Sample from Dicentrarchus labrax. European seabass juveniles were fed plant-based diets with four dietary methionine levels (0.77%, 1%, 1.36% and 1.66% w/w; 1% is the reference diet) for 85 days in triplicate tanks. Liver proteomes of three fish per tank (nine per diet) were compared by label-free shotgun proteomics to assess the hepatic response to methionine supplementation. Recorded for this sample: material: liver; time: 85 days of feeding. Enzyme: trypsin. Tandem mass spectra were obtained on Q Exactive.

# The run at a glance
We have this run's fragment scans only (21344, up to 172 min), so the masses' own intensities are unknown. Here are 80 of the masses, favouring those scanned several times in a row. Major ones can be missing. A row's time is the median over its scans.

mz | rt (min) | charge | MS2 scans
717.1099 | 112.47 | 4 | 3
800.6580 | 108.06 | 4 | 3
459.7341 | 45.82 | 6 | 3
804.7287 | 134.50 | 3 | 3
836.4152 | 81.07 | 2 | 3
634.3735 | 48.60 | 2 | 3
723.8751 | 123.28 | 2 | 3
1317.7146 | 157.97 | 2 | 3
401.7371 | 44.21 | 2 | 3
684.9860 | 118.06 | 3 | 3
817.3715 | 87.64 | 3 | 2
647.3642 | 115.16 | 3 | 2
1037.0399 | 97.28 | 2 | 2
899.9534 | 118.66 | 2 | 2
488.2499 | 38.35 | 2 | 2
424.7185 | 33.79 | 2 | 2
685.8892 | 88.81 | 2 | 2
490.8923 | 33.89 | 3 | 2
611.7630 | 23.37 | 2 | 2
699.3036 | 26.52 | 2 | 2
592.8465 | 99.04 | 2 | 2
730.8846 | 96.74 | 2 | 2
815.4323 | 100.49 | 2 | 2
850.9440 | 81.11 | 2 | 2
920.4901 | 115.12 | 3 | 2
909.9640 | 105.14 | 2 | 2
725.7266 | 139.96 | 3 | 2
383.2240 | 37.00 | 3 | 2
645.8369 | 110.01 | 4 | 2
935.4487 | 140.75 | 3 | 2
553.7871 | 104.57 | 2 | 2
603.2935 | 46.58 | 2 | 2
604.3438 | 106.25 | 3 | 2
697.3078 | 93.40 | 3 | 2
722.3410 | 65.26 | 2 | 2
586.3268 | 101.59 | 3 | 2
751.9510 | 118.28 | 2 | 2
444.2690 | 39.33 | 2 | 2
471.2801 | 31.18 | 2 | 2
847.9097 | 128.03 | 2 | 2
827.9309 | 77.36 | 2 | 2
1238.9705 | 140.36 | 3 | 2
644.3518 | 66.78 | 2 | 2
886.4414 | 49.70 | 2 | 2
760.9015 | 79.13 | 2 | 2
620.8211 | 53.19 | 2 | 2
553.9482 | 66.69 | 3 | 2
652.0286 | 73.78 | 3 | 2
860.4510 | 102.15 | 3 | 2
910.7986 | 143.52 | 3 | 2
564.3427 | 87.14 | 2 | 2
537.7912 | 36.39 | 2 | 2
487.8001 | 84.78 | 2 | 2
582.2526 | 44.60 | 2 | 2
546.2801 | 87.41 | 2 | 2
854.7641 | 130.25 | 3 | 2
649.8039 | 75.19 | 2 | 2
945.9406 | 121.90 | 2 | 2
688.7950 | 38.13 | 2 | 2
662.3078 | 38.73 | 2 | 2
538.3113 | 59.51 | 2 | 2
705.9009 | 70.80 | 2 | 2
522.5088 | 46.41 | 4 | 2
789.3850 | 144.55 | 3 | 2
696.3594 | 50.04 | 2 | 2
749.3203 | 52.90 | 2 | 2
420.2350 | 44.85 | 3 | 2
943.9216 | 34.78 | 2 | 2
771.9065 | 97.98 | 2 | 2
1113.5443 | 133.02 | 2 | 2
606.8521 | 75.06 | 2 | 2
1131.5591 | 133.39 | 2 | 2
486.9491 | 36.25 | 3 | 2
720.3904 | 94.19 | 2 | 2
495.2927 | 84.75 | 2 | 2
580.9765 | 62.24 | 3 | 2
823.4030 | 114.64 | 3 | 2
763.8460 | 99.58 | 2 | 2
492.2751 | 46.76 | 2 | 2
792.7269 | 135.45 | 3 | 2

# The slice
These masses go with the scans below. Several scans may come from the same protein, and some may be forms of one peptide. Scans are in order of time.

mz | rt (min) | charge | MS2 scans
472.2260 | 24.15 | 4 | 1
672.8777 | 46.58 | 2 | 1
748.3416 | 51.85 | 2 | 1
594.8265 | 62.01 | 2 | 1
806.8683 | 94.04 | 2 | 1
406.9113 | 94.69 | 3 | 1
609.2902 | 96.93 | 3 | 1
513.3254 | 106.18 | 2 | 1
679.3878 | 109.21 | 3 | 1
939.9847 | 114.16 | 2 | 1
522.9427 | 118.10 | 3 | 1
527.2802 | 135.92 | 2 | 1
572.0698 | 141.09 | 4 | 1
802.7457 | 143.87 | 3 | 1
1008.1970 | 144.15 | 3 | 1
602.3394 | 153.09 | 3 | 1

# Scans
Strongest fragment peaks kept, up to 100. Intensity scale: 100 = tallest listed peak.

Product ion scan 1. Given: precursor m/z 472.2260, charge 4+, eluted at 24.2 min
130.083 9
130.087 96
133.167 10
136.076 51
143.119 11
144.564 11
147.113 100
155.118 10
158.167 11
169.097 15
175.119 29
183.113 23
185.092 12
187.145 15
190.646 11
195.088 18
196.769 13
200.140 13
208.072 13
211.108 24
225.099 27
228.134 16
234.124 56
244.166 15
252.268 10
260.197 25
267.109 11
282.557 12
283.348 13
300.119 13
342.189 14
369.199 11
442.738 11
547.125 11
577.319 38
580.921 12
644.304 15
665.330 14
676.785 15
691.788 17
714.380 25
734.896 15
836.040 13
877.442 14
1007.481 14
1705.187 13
Candidate: LNFSHGSHEYHSETIK
Chance of being right: 0.90
Other possibilities: none close
From: Pyruvate kinase (pkma, A0A8C4EPV1)
Marked peaks: 147.113 (y1) | 260.197 (y2) | 577.319 (y5) | 714.380 (y6) | 877.442 (y7) | 644.304 (y11²⁺) | 228.134 (b2) | 130.087 (y1-NH3) | 211.108 (b2-NH3) | 200.140 (a2) | 195.088 (int(HG)) | 225.099 (int(SH)) | 267.109 (int(HE)) | 136.076 (immonium Y)

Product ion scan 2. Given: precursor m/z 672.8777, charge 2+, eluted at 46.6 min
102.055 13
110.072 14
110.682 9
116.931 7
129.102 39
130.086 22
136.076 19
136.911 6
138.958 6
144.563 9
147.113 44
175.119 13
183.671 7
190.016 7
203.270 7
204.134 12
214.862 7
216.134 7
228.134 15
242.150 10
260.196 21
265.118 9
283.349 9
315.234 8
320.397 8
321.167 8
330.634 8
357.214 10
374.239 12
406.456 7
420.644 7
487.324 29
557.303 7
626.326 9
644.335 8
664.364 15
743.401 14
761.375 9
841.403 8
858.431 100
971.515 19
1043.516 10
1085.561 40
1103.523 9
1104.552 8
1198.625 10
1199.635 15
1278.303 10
Candidate: RLAESSVDLNLK
Chance of being right: 0.99
Other possibilities: none close
From: Ubiquitin-like modifier-activating enzyme ATG7 (atg7, A0A8C4E6X8)
Marked peaks: 147.113 (y1) | 260.196 (y2) | 374.239 (y3) | 487.324 (y4) | 557.303 (b5) | 644.335 (b6) | 743.401 (b7) | 858.431 (b8) | 971.515 (b9) | 1085.561 (b10) | 129.102 (y1-H2O) | 130.086 (y1-NH3) | 357.214 (y3-NH3) | 626.326 (b6-H2O) | 841.403 (b8-NH3) | 664.364 (precursor-NH3²⁺) | 228.134 (int(LN)) | 102.055 (immonium E)

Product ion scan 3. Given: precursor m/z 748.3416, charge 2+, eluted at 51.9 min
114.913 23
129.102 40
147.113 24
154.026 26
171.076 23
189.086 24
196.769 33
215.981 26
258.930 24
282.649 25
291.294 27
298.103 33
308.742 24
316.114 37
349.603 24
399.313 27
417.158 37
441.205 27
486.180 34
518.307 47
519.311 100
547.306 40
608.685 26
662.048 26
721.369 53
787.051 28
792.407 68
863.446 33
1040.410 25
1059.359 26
Candidate: [Acetyl]-ASDTSEAASSTADLK
Chance of being right: 0.99
Other possibilities: none close
From: Ubiquitin-like modifier-activating enzyme ATG7 (atg7, A0A8C4E6X8)
Marked peaks: 147.113 (y1) | 547.306 (y5) | 721.369 (y7) | 792.407 (y8) | 863.446 (y9) | 316.114 (b3) | 417.158 (b4) | 129.102 (y1-H2O) | 298.103 (b3-H2O) | 486.180 (b5-H2O)

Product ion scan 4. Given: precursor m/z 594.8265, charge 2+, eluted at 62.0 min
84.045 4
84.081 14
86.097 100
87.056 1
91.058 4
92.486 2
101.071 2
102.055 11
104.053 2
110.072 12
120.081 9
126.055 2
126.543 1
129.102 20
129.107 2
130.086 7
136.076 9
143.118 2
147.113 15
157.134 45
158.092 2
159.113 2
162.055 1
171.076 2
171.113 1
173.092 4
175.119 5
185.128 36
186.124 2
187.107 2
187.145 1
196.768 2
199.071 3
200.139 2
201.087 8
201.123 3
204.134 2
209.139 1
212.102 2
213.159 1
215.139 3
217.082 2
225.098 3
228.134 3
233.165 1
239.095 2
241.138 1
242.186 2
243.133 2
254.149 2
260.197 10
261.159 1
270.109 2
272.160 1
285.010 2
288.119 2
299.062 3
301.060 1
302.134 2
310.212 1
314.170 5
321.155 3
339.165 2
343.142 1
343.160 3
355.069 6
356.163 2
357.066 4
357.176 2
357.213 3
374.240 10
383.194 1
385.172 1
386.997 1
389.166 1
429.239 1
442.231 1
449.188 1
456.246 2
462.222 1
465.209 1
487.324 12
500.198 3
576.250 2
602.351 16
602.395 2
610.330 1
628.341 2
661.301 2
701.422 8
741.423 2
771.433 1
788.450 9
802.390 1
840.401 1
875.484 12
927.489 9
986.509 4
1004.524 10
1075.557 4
Compared with scan 2, the neutral mass is about 156.10 Da lighter. Recurring here: scan 2's y1, y2, y3 and y4.
Candidate: LAESSVDLNLK
Chance of being right: 0.99
Other possibilities: none close
From: Ubiquitin-like modifier-activating enzyme ATG7 (atg7, A0A8C4E6X8)
Marked peaks: 147.113 (y1) | 260.197 (y2) | 374.240 (y3) | 487.324 (y4) | 602.351 (y5) | 701.422 (y6) | 788.450 (y7) | 875.484 (y8) | 1004.524 (y9) | 1075.557 (y10) | 185.128 (b2) | 314.170 (b3) | 129.102 (y1-H2O) | 130.086 (y1-NH3) | 242.186 (y2-H2O) | 357.213 (y3-NH3) | 429.239 (y8-H2O²⁺) | 986.509 (y9-H2O) | 383.194 (b4-H2O) | 157.134 (a2) | 159.113 (int(SV-CO)) | 173.092 (int(AE-CO)) | 187.107 (int(SV)) | 199.071 (int(ES-H2O)) | 200.139 (int(LN-CO)) | 201.087 (int(AE)) | 217.082 (int(ES)) | 228.134 (int(LN)) | 270.109 (int(AES-H2O)) | 288.119 (int(AES)) | 302.134 (int(SVD)) | 343.160 (int(DLN)) | 389.166 (int(SSVD)) | 442.231 (int(VDLN)) | 456.246 (int(DLNL)) | 84.045 (immonium E-H2O) | 84.081 (immonium K-NH3) | 86.097 (immonium L/I) | 87.056 (immonium N) | 102.055 (immonium E)

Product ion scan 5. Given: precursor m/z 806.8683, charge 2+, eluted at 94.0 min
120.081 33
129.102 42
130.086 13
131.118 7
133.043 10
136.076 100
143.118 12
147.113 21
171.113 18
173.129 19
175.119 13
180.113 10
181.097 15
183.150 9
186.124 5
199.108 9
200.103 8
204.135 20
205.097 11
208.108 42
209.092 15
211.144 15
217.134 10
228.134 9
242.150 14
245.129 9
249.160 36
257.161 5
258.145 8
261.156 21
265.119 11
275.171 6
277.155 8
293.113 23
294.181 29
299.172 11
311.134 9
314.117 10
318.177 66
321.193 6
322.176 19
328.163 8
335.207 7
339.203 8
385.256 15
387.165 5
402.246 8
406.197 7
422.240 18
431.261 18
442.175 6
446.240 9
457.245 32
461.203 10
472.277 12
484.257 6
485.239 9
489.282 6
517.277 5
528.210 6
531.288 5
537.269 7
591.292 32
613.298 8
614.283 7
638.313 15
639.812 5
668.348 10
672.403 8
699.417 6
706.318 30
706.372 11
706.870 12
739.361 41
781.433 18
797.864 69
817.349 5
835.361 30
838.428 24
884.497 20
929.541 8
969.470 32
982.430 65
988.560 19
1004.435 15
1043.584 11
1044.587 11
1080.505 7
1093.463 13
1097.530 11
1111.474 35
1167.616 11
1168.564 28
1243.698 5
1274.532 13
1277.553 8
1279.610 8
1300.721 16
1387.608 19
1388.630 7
Candidate: QPLYEFEDC[Carbamidomethyl]LGGGK
Chance of being right: 0.99
Other possibilities: none close
From: Ubiquitin-like modifier-activating enzyme ATG7 (atg7, A0A8C4E6X8)
Marked peaks: 147.113 (y1) | 204.135 (y2) | 261.156 (y3) | 318.177 (y4) | 431.261 (y5) | 591.292 (y6) | 706.318 (y7) | 835.361 (y8) | 982.430 (y9) | 1111.474 (y10) | 1274.532 (y11) | 1387.608 (y12) | 339.203 (b3) | 129.102 (y1-H2O) | 130.086 (y1-NH3) | 186.124 (y2-H2O) | 817.349 (y8-H2O) | 1093.463 (y10-H2O) | 208.108 (b2-H2O) | 209.092 (b2-NH3) | 321.193 (b3-H2O) | 322.176 (b3-NH3) | 484.257 (b4-H2O) | 485.239 (b4-NH3) | 613.298 (b5-H2O) | 614.283 (b5-NH3) | 1004.435 (b8-H2O) | 1277.553 (b10-H2O) | 797.864 (precursor-H2O²⁺) | 143.118 (int(LG-CO)) | 171.113 (int(LG)) | 183.150 (int(PL-CO)) | 211.144 (int(PL)) | 228.134 (int(LGG)) | 249.160 (int(LY-CO)) | 265.119 (int(YE-CO)) | 277.155 (int(LY)) | 293.113 (int(YE)) | 406.197 (int(LYE)) | 120.081 (immonium F) | 133.043 (immonium C(cam)) | 136.076 (immonium Y)
Likely co-fragmented peptide: TPIGSLNGSLSTVPLR (2+), giving 175.119 (y1) | 199.108 (b2) | 385.256 (y3) | 672.403 (y6) | 929.541 (y9) | 1043.584 (y10) | 1243.698 (y12) | 1300.721 (y13)

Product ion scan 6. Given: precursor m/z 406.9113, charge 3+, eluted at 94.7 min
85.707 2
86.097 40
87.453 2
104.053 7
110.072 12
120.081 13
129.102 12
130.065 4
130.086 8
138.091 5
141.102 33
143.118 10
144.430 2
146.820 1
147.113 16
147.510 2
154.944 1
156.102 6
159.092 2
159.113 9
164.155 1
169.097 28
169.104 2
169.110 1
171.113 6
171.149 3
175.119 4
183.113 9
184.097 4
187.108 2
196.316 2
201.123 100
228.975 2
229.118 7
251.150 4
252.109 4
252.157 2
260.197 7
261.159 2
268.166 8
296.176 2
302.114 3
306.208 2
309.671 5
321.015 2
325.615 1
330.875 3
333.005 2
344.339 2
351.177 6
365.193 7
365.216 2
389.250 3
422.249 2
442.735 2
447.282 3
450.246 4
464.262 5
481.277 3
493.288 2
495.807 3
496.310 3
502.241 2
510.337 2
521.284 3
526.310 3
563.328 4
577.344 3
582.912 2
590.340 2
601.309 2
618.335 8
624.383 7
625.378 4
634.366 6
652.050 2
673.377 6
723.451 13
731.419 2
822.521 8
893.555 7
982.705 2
Candidate: DLPAVVNHILK
Chance of being right: 0.99
Other possibilities: none close
From: Lipase (lipf, A0A8P4GRT7)
Marked peaks: 147.113 (y1) | 260.197 (y2) | 510.337 (y4) | 624.383 (y5) | 723.451 (y6) | 822.521 (y7) | 893.555 (y8) | 447.282 (y8²⁺) | 495.807 (y9²⁺) | 330.875 (y9³⁺) | 229.118 (b2) | 129.102 (y1-H2O) | 130.086 (y1-NH3) | 201.123 (a2) | 141.102 (int(PA-CO)) | 143.118 (int(AV-CO)) | 169.097 (int(PA)) | 171.113 (int(AV)) | 251.150 (int(HI)) | 252.109 (int(NH)) | 268.166 (int(PAV)) | 351.177 (int(VNH)) | 365.193 (int(NHI)) | 450.246 (int(VVNH)) | 464.262 (int(VNHI)) | 481.277 (int(PAVVN)) | 618.335 (int(PAVVNH)) | 86.097 (immonium L/I) | 110.072 (immonium H) | 496.310 (y9²⁺ M+1)

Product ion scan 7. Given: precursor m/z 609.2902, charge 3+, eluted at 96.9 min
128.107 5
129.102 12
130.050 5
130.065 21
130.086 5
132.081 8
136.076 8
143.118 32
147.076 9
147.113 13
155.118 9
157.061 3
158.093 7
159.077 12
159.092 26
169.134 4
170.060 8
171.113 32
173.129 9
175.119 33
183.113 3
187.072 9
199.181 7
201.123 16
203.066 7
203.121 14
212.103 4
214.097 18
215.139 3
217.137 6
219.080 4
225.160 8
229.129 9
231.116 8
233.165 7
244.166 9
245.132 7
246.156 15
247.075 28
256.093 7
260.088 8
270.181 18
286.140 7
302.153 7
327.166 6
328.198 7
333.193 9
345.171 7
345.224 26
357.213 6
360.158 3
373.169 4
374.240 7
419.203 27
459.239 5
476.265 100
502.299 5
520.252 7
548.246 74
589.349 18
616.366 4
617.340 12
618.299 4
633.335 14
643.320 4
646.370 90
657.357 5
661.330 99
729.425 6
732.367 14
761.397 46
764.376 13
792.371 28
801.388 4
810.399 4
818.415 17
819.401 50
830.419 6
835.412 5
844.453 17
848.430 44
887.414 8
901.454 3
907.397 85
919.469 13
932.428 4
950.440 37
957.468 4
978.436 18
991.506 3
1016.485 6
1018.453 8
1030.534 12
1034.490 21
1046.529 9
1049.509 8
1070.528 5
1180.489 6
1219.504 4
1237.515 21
Candidate: RFDEIMDASDGIMVAR
Chance of being right: 0.99
Other possibilities: none close
From: Pyruvate kinase (pkma, A0A8C4EPV1)
Marked peaks: 175.119 (y1) | 246.156 (y2) | 345.224 (y3) | 476.265 (y4) | 589.349 (y5) | 646.370 (y6) | 761.397 (y7) | 848.430 (y8) | 919.469 (y9) | 1034.490 (y10) | 419.203 (b3) | 548.246 (b4) | 661.330 (b5) | 792.371 (b6) | 907.397 (b7) | 978.436 (b8) | 1180.489 (b10) | 1237.515 (b11) | 158.093 (y1-NH3) | 229.129 (y2-NH3) | 328.198 (y3-NH3) | 459.239 (y4-NH3) | 830.419 (y8-H2O) | 901.454 (y9-H2O) | 1016.485 (y10-H2O) | 643.320 (b5-H2O) | 1219.504 (b11-H2O) | 520.252 (a4) | 633.335 (a5) | 764.376 (a6) | 950.440 (a8) | 143.118 (int(GI-CO)) | 159.077 (int(AS)) | 171.113 (int(GI)) | 187.072 (int(DA)) | 203.066 (int(SD)) | 203.121 (int(MV-CO)) | 217.137 (int(IM-CO)) | 219.080 (int(MD-CO)) | 231.116 (int(MV)) | 245.132 (int(IM)) | 247.075 (int(MD)) | 260.088 (int(SDG)) | 286.140 (int(DGI)) | 302.153 (int(GIM)) | 360.158 (int(IMD)) | 373.169 (int(SDGI))

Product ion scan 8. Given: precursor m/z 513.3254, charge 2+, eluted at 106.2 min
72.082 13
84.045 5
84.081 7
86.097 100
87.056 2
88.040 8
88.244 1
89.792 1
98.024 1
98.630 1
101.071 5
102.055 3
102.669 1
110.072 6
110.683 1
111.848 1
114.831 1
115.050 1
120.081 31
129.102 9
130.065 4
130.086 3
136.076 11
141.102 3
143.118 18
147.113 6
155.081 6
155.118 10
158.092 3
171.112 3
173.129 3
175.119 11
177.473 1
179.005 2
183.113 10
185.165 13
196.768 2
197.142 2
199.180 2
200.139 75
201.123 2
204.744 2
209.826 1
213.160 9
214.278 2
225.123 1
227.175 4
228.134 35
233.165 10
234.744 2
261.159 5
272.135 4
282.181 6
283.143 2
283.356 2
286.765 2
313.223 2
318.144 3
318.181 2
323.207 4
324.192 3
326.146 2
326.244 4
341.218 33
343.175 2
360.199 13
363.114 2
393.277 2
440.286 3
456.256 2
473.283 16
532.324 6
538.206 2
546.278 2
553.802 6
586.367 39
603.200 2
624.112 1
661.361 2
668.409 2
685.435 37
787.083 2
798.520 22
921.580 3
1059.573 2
Candidate: NLLVLLANR
Chance of being right: 0.99
Other possibilities: none close
From: Ubiquitin-like modifier-activating enzyme ATG7 (atg7, A0A8C4E6X8)
Marked peaks: 175.119 (y1) | 360.199 (y3) | 473.283 (y4) | 586.367 (y5) | 685.435 (y6) | 798.520 (y7) | 228.134 (b2) | 341.218 (b3) | 440.286 (b4) | 158.092 (y1-NH3) | 272.135 (y2-NH3) | 343.175 (y3-NH3) | 456.256 (y4-NH3) | 668.409 (y6-NH3) | 323.207 (b3-H2O) | 324.192 (b3-NH3) | 87.056 (a1) | 200.139 (a2) | 313.223 (a3) | 185.165 (int(LV-CO)) | 199.180 (int(LL-CO)) | 213.160 (int(LV)) | 227.175 (int(LL)) | 326.244 (int(LLV)) | 72.082 (immonium V) | 86.097 (immonium L/I)

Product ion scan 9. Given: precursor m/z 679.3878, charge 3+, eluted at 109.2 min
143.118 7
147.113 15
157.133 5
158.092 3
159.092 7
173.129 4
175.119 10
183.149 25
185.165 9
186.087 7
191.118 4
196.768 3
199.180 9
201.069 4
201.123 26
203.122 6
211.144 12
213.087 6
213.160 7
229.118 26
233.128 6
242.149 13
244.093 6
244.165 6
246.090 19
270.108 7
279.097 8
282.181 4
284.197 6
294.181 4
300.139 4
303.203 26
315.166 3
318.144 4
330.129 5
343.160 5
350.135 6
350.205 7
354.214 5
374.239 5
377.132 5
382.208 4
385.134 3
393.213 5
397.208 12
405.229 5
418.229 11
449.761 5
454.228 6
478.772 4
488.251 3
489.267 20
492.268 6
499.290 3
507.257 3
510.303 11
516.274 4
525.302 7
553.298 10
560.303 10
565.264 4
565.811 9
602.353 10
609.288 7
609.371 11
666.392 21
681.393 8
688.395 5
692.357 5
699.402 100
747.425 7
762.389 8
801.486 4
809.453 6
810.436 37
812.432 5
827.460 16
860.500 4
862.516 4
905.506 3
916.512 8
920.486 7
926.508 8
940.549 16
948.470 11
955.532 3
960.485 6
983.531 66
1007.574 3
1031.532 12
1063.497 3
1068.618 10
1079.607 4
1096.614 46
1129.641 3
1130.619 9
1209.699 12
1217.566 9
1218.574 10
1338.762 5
Candidate: KGPNIVGPYGLLQPIADGVK
Chance of being right: 0.99
Other possibilities: none close
From: NADH-ubiquinone oxidoreductase chain 1 (ND1, A0A0A7BWX2)
Marked peaks: 147.113 (y1) | 303.203 (y3) | 418.229 (y4) | 489.267 (y5) | 602.353 (y6) | 699.402 (y7) | 350.205 (y7²⁺) | 827.460 (y8) | 940.549 (y9) | 510.303 (b5) | 609.371 (b6) | 666.392 (b7) | 926.508 (b9) | 983.531 (b10) | 492.268 (b10²⁺) | 1096.614 (b11) | 1209.699 (b12) | 681.393 (y7-H2O) | 809.453 (y8-H2O) | 810.436 (y8-NH3) | 405.229 (y8-H2O²⁺) | 955.532 (a10) | 1068.618 (a11) | 183.149 (int(PI-CO)) | 185.165 (int(IV-CO)) | 211.144 (int(PI)) | 213.160 (int(IV)) | 242.149 (int(LQ)) | 244.093 (int(ADG)) | 282.181 (int(PIA)) | 284.197 (int(GLL)) | 318.144 (int(GPY)) | 343.160 (int(ADGV)) | 382.208 (int(GPNI)) | 397.208 (int(PIAD)) | 454.228 (int(PIADG)) | 553.298 (int(PIADGV))

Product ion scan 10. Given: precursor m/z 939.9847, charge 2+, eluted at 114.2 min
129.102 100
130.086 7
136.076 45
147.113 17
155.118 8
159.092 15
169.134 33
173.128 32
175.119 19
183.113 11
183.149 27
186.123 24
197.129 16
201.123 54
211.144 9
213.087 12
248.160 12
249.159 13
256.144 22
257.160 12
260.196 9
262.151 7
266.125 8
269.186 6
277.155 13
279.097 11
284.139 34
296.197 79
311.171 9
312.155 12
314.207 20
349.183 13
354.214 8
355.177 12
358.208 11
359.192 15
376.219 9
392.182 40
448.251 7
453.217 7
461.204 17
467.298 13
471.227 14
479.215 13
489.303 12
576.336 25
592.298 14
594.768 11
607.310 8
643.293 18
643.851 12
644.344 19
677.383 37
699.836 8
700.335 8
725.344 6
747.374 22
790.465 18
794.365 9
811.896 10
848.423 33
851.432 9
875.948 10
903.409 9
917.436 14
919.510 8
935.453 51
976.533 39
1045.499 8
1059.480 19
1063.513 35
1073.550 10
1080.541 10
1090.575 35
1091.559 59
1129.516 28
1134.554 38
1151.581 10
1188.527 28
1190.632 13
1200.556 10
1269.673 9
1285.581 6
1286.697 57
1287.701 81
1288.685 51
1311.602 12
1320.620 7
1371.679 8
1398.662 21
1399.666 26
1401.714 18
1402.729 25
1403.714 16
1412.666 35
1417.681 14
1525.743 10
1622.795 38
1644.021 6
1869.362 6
Candidate: AGKPITC[Carbamidomethyl]ATQMLESMIK
Chance of being right: 0.90
Other possibilities: none close
From: Pyruvate kinase (pkma, A0A8C4EPV1)
Marked peaks: 147.113 (y1) | 260.196 (y2) | 607.310 (y5) | 851.432 (y7) | 1080.541 (y9) | 1151.581 (y10) | 1311.602 (y11) | 1412.666 (y12) | 1525.743 (y13) | 1622.795 (y14) | 811.896 (y14²⁺) | 875.948 (y15²⁺) | 257.160 (b3) | 354.214 (b4) | 467.298 (b5) | 129.102 (y1-H2O) | 130.086 (y1-NH3) | 1063.513 (y9-NH3) | 1134.554 (y10-NH3)

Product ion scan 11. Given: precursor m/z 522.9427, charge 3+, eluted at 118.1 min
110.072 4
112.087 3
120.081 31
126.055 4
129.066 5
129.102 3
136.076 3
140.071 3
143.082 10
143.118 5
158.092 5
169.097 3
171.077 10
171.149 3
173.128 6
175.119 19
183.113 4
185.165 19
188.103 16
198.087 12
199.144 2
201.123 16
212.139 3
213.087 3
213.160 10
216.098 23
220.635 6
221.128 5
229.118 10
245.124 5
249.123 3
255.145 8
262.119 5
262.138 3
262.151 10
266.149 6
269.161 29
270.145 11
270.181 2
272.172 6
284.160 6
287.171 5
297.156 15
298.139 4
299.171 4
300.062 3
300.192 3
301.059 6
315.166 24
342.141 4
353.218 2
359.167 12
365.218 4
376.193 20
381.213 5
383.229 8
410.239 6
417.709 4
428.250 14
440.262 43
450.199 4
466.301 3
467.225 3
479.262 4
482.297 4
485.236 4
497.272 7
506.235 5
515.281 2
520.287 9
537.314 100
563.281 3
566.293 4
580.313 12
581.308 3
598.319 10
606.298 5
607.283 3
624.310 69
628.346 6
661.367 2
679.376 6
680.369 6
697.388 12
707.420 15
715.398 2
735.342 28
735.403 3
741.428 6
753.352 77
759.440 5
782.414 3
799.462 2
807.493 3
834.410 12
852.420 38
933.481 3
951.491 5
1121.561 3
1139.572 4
Candidate: NTVLSTVVETFNSR
Chance of being right: 0.99
Other possibilities: none close
From: RING-type E3 ubiquitin transferase (trim25, A0A8C4F4N8)
Marked peaks: 175.119 (y1) | 262.151 (y2) | 376.193 (y3) | 262.138 (y4²⁺) | 624.310 (y5) | 753.352 (y6) | 852.420 (y7) | 951.491 (y8) | 1139.572 (y10) | 216.098 (b2) | 315.166 (b3) | 428.250 (b4) | 515.281 (b5) | 715.398 (b7) | 158.092 (y1-NH3) | 245.124 (y2-NH3) | 359.167 (y3-NH3) | 506.235 (y4-NH3) | 606.298 (y5-H2O) | 607.283 (y5-NH3) | 735.342 (y6-H2O) | 834.410 (y7-H2O) | 417.709 (y7-H2O²⁺) | 933.481 (y8-H2O) | 1121.561 (y10-H2O) | 198.087 (b2-H2O) | 297.156 (b3-H2O) | 298.139 (b3-NH3) | 410.239 (b4-H2O) | 497.272 (b5-H2O) | 598.319 (b6-H2O) | 697.388 (b7-H2O) | 188.103 (a2) | 287.171 (a3) | 171.149 (int(VV-CO)) | 173.128 (int(TV-CO)) | 183.113 (int(TV-H2O)) | 199.144 (int(VV)) | 201.123 (int(TV)) | 221.128 (int(TF-CO)) | 229.118 (int(VE)) | 249.123 (int(TF)) | 262.119 (int(FN)) | 300.192 (int(VLS)) | 450.199 (int(TFNS)) | 112.087 (immonium R-NH3) | 120.081 (immonium F)
Likely co-fragmented peptide: VLGQFTLVGIPPAPR (3+), giving 213.160 (b2) | 270.181 (b3) | 272.172 (y2) | 440.262 (y4) | 537.314 (y5) | 707.420 (y7) | 759.440 (b7)

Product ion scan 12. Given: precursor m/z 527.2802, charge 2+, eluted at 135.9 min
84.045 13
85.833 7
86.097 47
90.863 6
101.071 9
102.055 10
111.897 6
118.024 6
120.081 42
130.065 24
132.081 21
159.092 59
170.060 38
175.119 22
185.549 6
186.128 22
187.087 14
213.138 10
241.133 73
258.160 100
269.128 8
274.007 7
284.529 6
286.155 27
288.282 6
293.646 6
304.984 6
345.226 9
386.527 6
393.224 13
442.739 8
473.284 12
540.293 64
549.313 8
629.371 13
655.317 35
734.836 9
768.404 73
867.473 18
Candidate: WVLDFAFR
Chance of being right: 0.99
Other possibilities: none close
From: Arachidonate--CoA ligase (acsl1a, A0A8C4E426)
Marked peaks: 175.119 (y1) | 393.224 (y3) | 540.293 (y4) | 655.317 (y5) | 768.404 (y6) | 867.473 (y7) | 286.155 (b2) | 258.160 (a2) | 86.097 (immonium L/I) | 120.081 (immonium F) | 159.092 (immonium W)

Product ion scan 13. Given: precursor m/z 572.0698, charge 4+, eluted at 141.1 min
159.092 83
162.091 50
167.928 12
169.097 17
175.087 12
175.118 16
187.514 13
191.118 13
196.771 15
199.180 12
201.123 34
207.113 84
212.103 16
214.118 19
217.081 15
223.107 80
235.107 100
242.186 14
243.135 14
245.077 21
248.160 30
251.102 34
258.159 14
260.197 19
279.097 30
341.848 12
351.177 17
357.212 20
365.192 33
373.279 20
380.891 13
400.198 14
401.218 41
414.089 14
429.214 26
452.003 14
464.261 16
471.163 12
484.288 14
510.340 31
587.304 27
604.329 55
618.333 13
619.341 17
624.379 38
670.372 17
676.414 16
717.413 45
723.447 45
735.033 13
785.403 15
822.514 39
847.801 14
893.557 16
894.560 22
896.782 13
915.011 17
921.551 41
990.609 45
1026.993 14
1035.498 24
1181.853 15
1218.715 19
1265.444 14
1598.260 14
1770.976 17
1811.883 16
Compared with scan 6, this peptide measures about 1066.54 Da heavier. The peaks in common include that scan's y2, y4, y5, y6, y7 and y8.
Candidate: FSYDELALKDLPAVVNHILK
Chance of being right: 0.99
Other possibilities: none close
From: Lipase (lipf, A0A8P4GRT7)
Marked peaks: 260.197 (y2) | 373.279 (y3) | 510.340 (y4) | 624.379 (y5) | 723.447 (y6) | 822.514 (y7) | 893.557 (y8) | 990.609 (y9) | 1218.715 (y11) | 235.107 (b2) | 242.186 (y2-H2O) | 207.113 (a2) | 351.177 (int(VNH)) | 357.212 (int(LKD)) | 365.192 (int(NHI)) | 464.261 (int(VNHI)) | 618.333 (int(PAVVNH))

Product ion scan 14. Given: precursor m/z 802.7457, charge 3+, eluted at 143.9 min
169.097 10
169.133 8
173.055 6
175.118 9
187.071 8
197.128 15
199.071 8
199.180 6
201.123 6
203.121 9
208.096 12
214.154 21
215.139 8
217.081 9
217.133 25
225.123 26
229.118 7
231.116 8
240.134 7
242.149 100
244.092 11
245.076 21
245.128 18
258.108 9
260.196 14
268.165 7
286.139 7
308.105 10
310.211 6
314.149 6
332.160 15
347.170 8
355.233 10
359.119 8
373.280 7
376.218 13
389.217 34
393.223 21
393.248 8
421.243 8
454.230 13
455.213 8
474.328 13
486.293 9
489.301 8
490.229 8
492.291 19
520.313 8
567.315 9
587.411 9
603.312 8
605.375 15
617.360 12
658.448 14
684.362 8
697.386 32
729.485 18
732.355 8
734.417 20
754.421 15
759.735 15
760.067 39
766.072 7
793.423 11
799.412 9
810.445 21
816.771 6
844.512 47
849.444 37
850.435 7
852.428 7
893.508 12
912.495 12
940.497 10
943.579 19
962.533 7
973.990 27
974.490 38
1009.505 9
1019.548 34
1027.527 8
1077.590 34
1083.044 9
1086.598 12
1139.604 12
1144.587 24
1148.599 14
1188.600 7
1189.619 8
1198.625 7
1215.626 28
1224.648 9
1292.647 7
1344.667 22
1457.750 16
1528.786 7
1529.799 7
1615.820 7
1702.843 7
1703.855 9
Candidate: LQFAPFSSALEAGFWHQLTQK
Chance of being right: 0.99
Other possibilities: none close
From: Ubiquitin-like modifier-activating enzyme ATG7 (atg7, A0A8C4E6X8)
Marked peaks: 376.218 (y3) | 489.301 (y4) | 617.360 (y5) | 754.421 (y6) | 940.497 (y7) | 1144.587 (y9) | 1215.626 (y10) | 1344.667 (y11) | 1457.750 (y12) | 1528.786 (y13) | 1615.820 (y14) | 1702.843 (y15) | 973.990 (y17²⁺) | 1009.505 (y18²⁺) | 1083.044 (y19²⁺) | 242.149 (b2) | 389.217 (b3) | 799.412 (y14-H2O²⁺) | 225.123 (b2-NH3) | 214.154 (a2) | 258.108 (int(EAG)) | 314.149 (int(PFS-H2O)) | 332.160 (int(PFS)) | 347.170 (int(QFA)) | 490.229 (int(PFSSA)) | 603.312 (int(PFSSAL)) | 974.490 (y17²⁺ M+1) | 1529.799 (y13 M+1) | 1703.855 (y15 M+1)

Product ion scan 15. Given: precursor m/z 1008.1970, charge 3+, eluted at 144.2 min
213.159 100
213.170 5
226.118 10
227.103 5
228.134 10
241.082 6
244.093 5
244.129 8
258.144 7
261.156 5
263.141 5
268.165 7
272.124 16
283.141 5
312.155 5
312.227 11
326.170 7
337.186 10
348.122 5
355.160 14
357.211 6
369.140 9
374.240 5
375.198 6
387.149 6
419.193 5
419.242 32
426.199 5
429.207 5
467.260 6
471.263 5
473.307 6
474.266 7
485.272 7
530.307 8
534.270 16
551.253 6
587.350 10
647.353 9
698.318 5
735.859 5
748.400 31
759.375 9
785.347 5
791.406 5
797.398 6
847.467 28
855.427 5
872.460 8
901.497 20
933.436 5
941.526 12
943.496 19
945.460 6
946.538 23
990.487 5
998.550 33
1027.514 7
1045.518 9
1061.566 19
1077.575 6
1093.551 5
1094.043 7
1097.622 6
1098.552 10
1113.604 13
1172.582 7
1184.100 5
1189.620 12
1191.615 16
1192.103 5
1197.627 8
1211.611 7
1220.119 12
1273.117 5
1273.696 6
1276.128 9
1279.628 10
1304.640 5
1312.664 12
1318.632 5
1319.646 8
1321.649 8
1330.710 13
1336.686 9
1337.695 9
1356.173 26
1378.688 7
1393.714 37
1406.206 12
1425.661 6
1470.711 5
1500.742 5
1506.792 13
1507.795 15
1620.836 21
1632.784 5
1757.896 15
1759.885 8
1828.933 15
Candidate: VLVSGQGPVEEVAHNLGFQDVVTIDMLR
Chance of being right: 0.99
Other possibilities: none close
From: Haloacid dehalogenase-like hydrolase domain-containing 5 (hdhd5, A0A8C4DLK7)
Marked peaks: 419.242 (y3) | 534.270 (y4) | 647.353 (y5) | 748.400 (y6) | 847.467 (y7) | 946.538 (y8) | 1061.566 (y9) | 1189.620 (y10) | 1336.686 (y11) | 1393.714 (y12) | 1506.792 (y13) | 1620.836 (y14) | 1757.896 (y15) | 1828.933 (y16) | 1093.551 (y19²⁺) | 1191.615 (y21²⁺) | 1220.119 (y22²⁺) | 1312.664 (y24²⁺) | 1356.173 (y25²⁺) | 213.159 (b2) | 312.227 (b3) | 1211.611 (y22-NH3²⁺) | 226.118 (int(VSG-H2O)) | 228.134 (int(NL)) | 244.093 (int(QD)) | 244.129 (int(VSG)) | 283.141 (int(QGP)) | 326.170 (int(PVE)) | 357.211 (int(LVSG)) | 1094.043 (y19²⁺ M+1) | 1337.695 (y11 M+1) | 1507.795 (y13 M+1)

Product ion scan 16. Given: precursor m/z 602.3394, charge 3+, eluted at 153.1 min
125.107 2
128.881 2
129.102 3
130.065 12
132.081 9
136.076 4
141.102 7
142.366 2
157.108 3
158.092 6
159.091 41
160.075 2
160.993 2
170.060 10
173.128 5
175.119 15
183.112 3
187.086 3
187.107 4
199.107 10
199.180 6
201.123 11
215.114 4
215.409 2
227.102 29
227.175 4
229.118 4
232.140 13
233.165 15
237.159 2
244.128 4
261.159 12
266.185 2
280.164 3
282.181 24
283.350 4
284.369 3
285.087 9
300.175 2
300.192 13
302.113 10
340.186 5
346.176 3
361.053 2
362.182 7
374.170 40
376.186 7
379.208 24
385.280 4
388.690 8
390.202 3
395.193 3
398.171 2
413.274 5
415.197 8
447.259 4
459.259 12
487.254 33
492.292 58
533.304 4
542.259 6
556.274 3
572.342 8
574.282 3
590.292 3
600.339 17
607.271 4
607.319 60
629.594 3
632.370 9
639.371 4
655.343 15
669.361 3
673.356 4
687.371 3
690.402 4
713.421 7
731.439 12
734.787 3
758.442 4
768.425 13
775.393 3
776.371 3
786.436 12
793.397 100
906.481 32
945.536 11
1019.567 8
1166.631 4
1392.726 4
Candidate: LSVLPEFLIWDLFGR
Chance of being right: 0.99
Other possibilities: none close
From: Lipase (lipf, A0A8P4GRT7)
Marked peaks: 175.119 (y1) | 232.140 (y2) | 379.208 (y3) | 492.292 (y4) | 607.319 (y5) | 793.397 (y6) | 906.481 (y7) | 1019.567 (y8) | 1166.631 (y9) | 1392.726 (y11) | 201.123 (b2) | 300.192 (b3) | 413.274 (b4) | 639.371 (b6) | 786.436 (b7) | 157.108 (y1-H2O) | 158.092 (y1-NH3) | 215.114 (y2-NH3) | 362.182 (y3-NH3) | 590.292 (y5-NH3) | 775.393 (y6-H2O) | 776.371 (y6-NH3) | 388.690 (y6-NH3²⁺) | 183.112 (b2-H2O) | 282.181 (b3-H2O) | 768.425 (b7-H2O) | 173.128 (a2) | 385.280 (a4) | 758.442 (a7) | 187.107 (int(SV)) | 199.107 (int(PE-CO)) | 199.180 (int(LI-CO)) | 227.102 (int(PE)) | 227.175 (int(LI)) | 229.118 (int(DL)) | 233.165 (int(FL-CO)) | 261.159 (int(FL)) | 302.113 (int(WD)) | 340.186 (int(LPE)) | 374.170 (int(PEF)) | 376.186 (int(DLF)) | 390.202 (int(EFL)) | 415.197 (int(IWD)) | 487.254 (int(LPEF)) | 600.339 (int(PEFLI)) | 159.091 (immonium W)

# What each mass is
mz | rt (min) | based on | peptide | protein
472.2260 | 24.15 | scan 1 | LNFSHGSHEYHSETIK | pkma
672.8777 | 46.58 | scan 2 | RLAESSVDLNLK | atg7
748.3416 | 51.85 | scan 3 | [Acetyl]-ASDTSEAASSTADLK | atg7
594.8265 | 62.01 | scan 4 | LAESSVDLNLK | atg7
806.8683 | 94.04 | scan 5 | QPLYEFEDC[Carbamidomethyl]LGGGK | atg7
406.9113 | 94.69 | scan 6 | DLPAVVNHILK | lipf
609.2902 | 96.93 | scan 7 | RFDEIMDASDGIMVAR | pkma
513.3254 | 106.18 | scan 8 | NLLVLLANR | atg7
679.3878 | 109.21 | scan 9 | KGPNIVGPYGLLQPIADGVK | ND1
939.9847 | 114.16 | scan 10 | AGKPITC[Carbamidomethyl]ATQMLESMIK | pkma
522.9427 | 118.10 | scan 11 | NTVLSTVVETFNSR | trim25
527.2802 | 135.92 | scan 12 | WVLDFAFR | acsl1a
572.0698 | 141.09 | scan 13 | FSYDELALKDLPAVVNHILK | lipf
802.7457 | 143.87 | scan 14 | LQFAPFSSALEAGFWHQLTQK | atg7
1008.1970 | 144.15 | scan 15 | VLVSGQGPVEEVAHNLGFQDVVTIDMLR | hdhd5
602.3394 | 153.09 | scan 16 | LSVLPEFLIWDLFGR | lipf

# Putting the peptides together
- Scans 1, 7 and 10: 3 peptides of Pyruvate kinase (pkma, A0A8C4EPV1). These scans cover residues 80-95, 285-300 and 326-342 of its 537 residues.
- Scans 2, 3, 4, 5, 8 and 14: 6 peptides of Ubiquitin-like modifier-activating enzyme ATG7 (atg7, A0A8C4E6X8). These scans cover residues 2-37, 250-258, 330-341 and 401-414 of its 720 residues.
- Scans 6, 13 and 16: 3 peptides of Lipase (lipf, A0A8P4GRT7). These scans cover residues 152-171 and 226-240 of its 407 residues.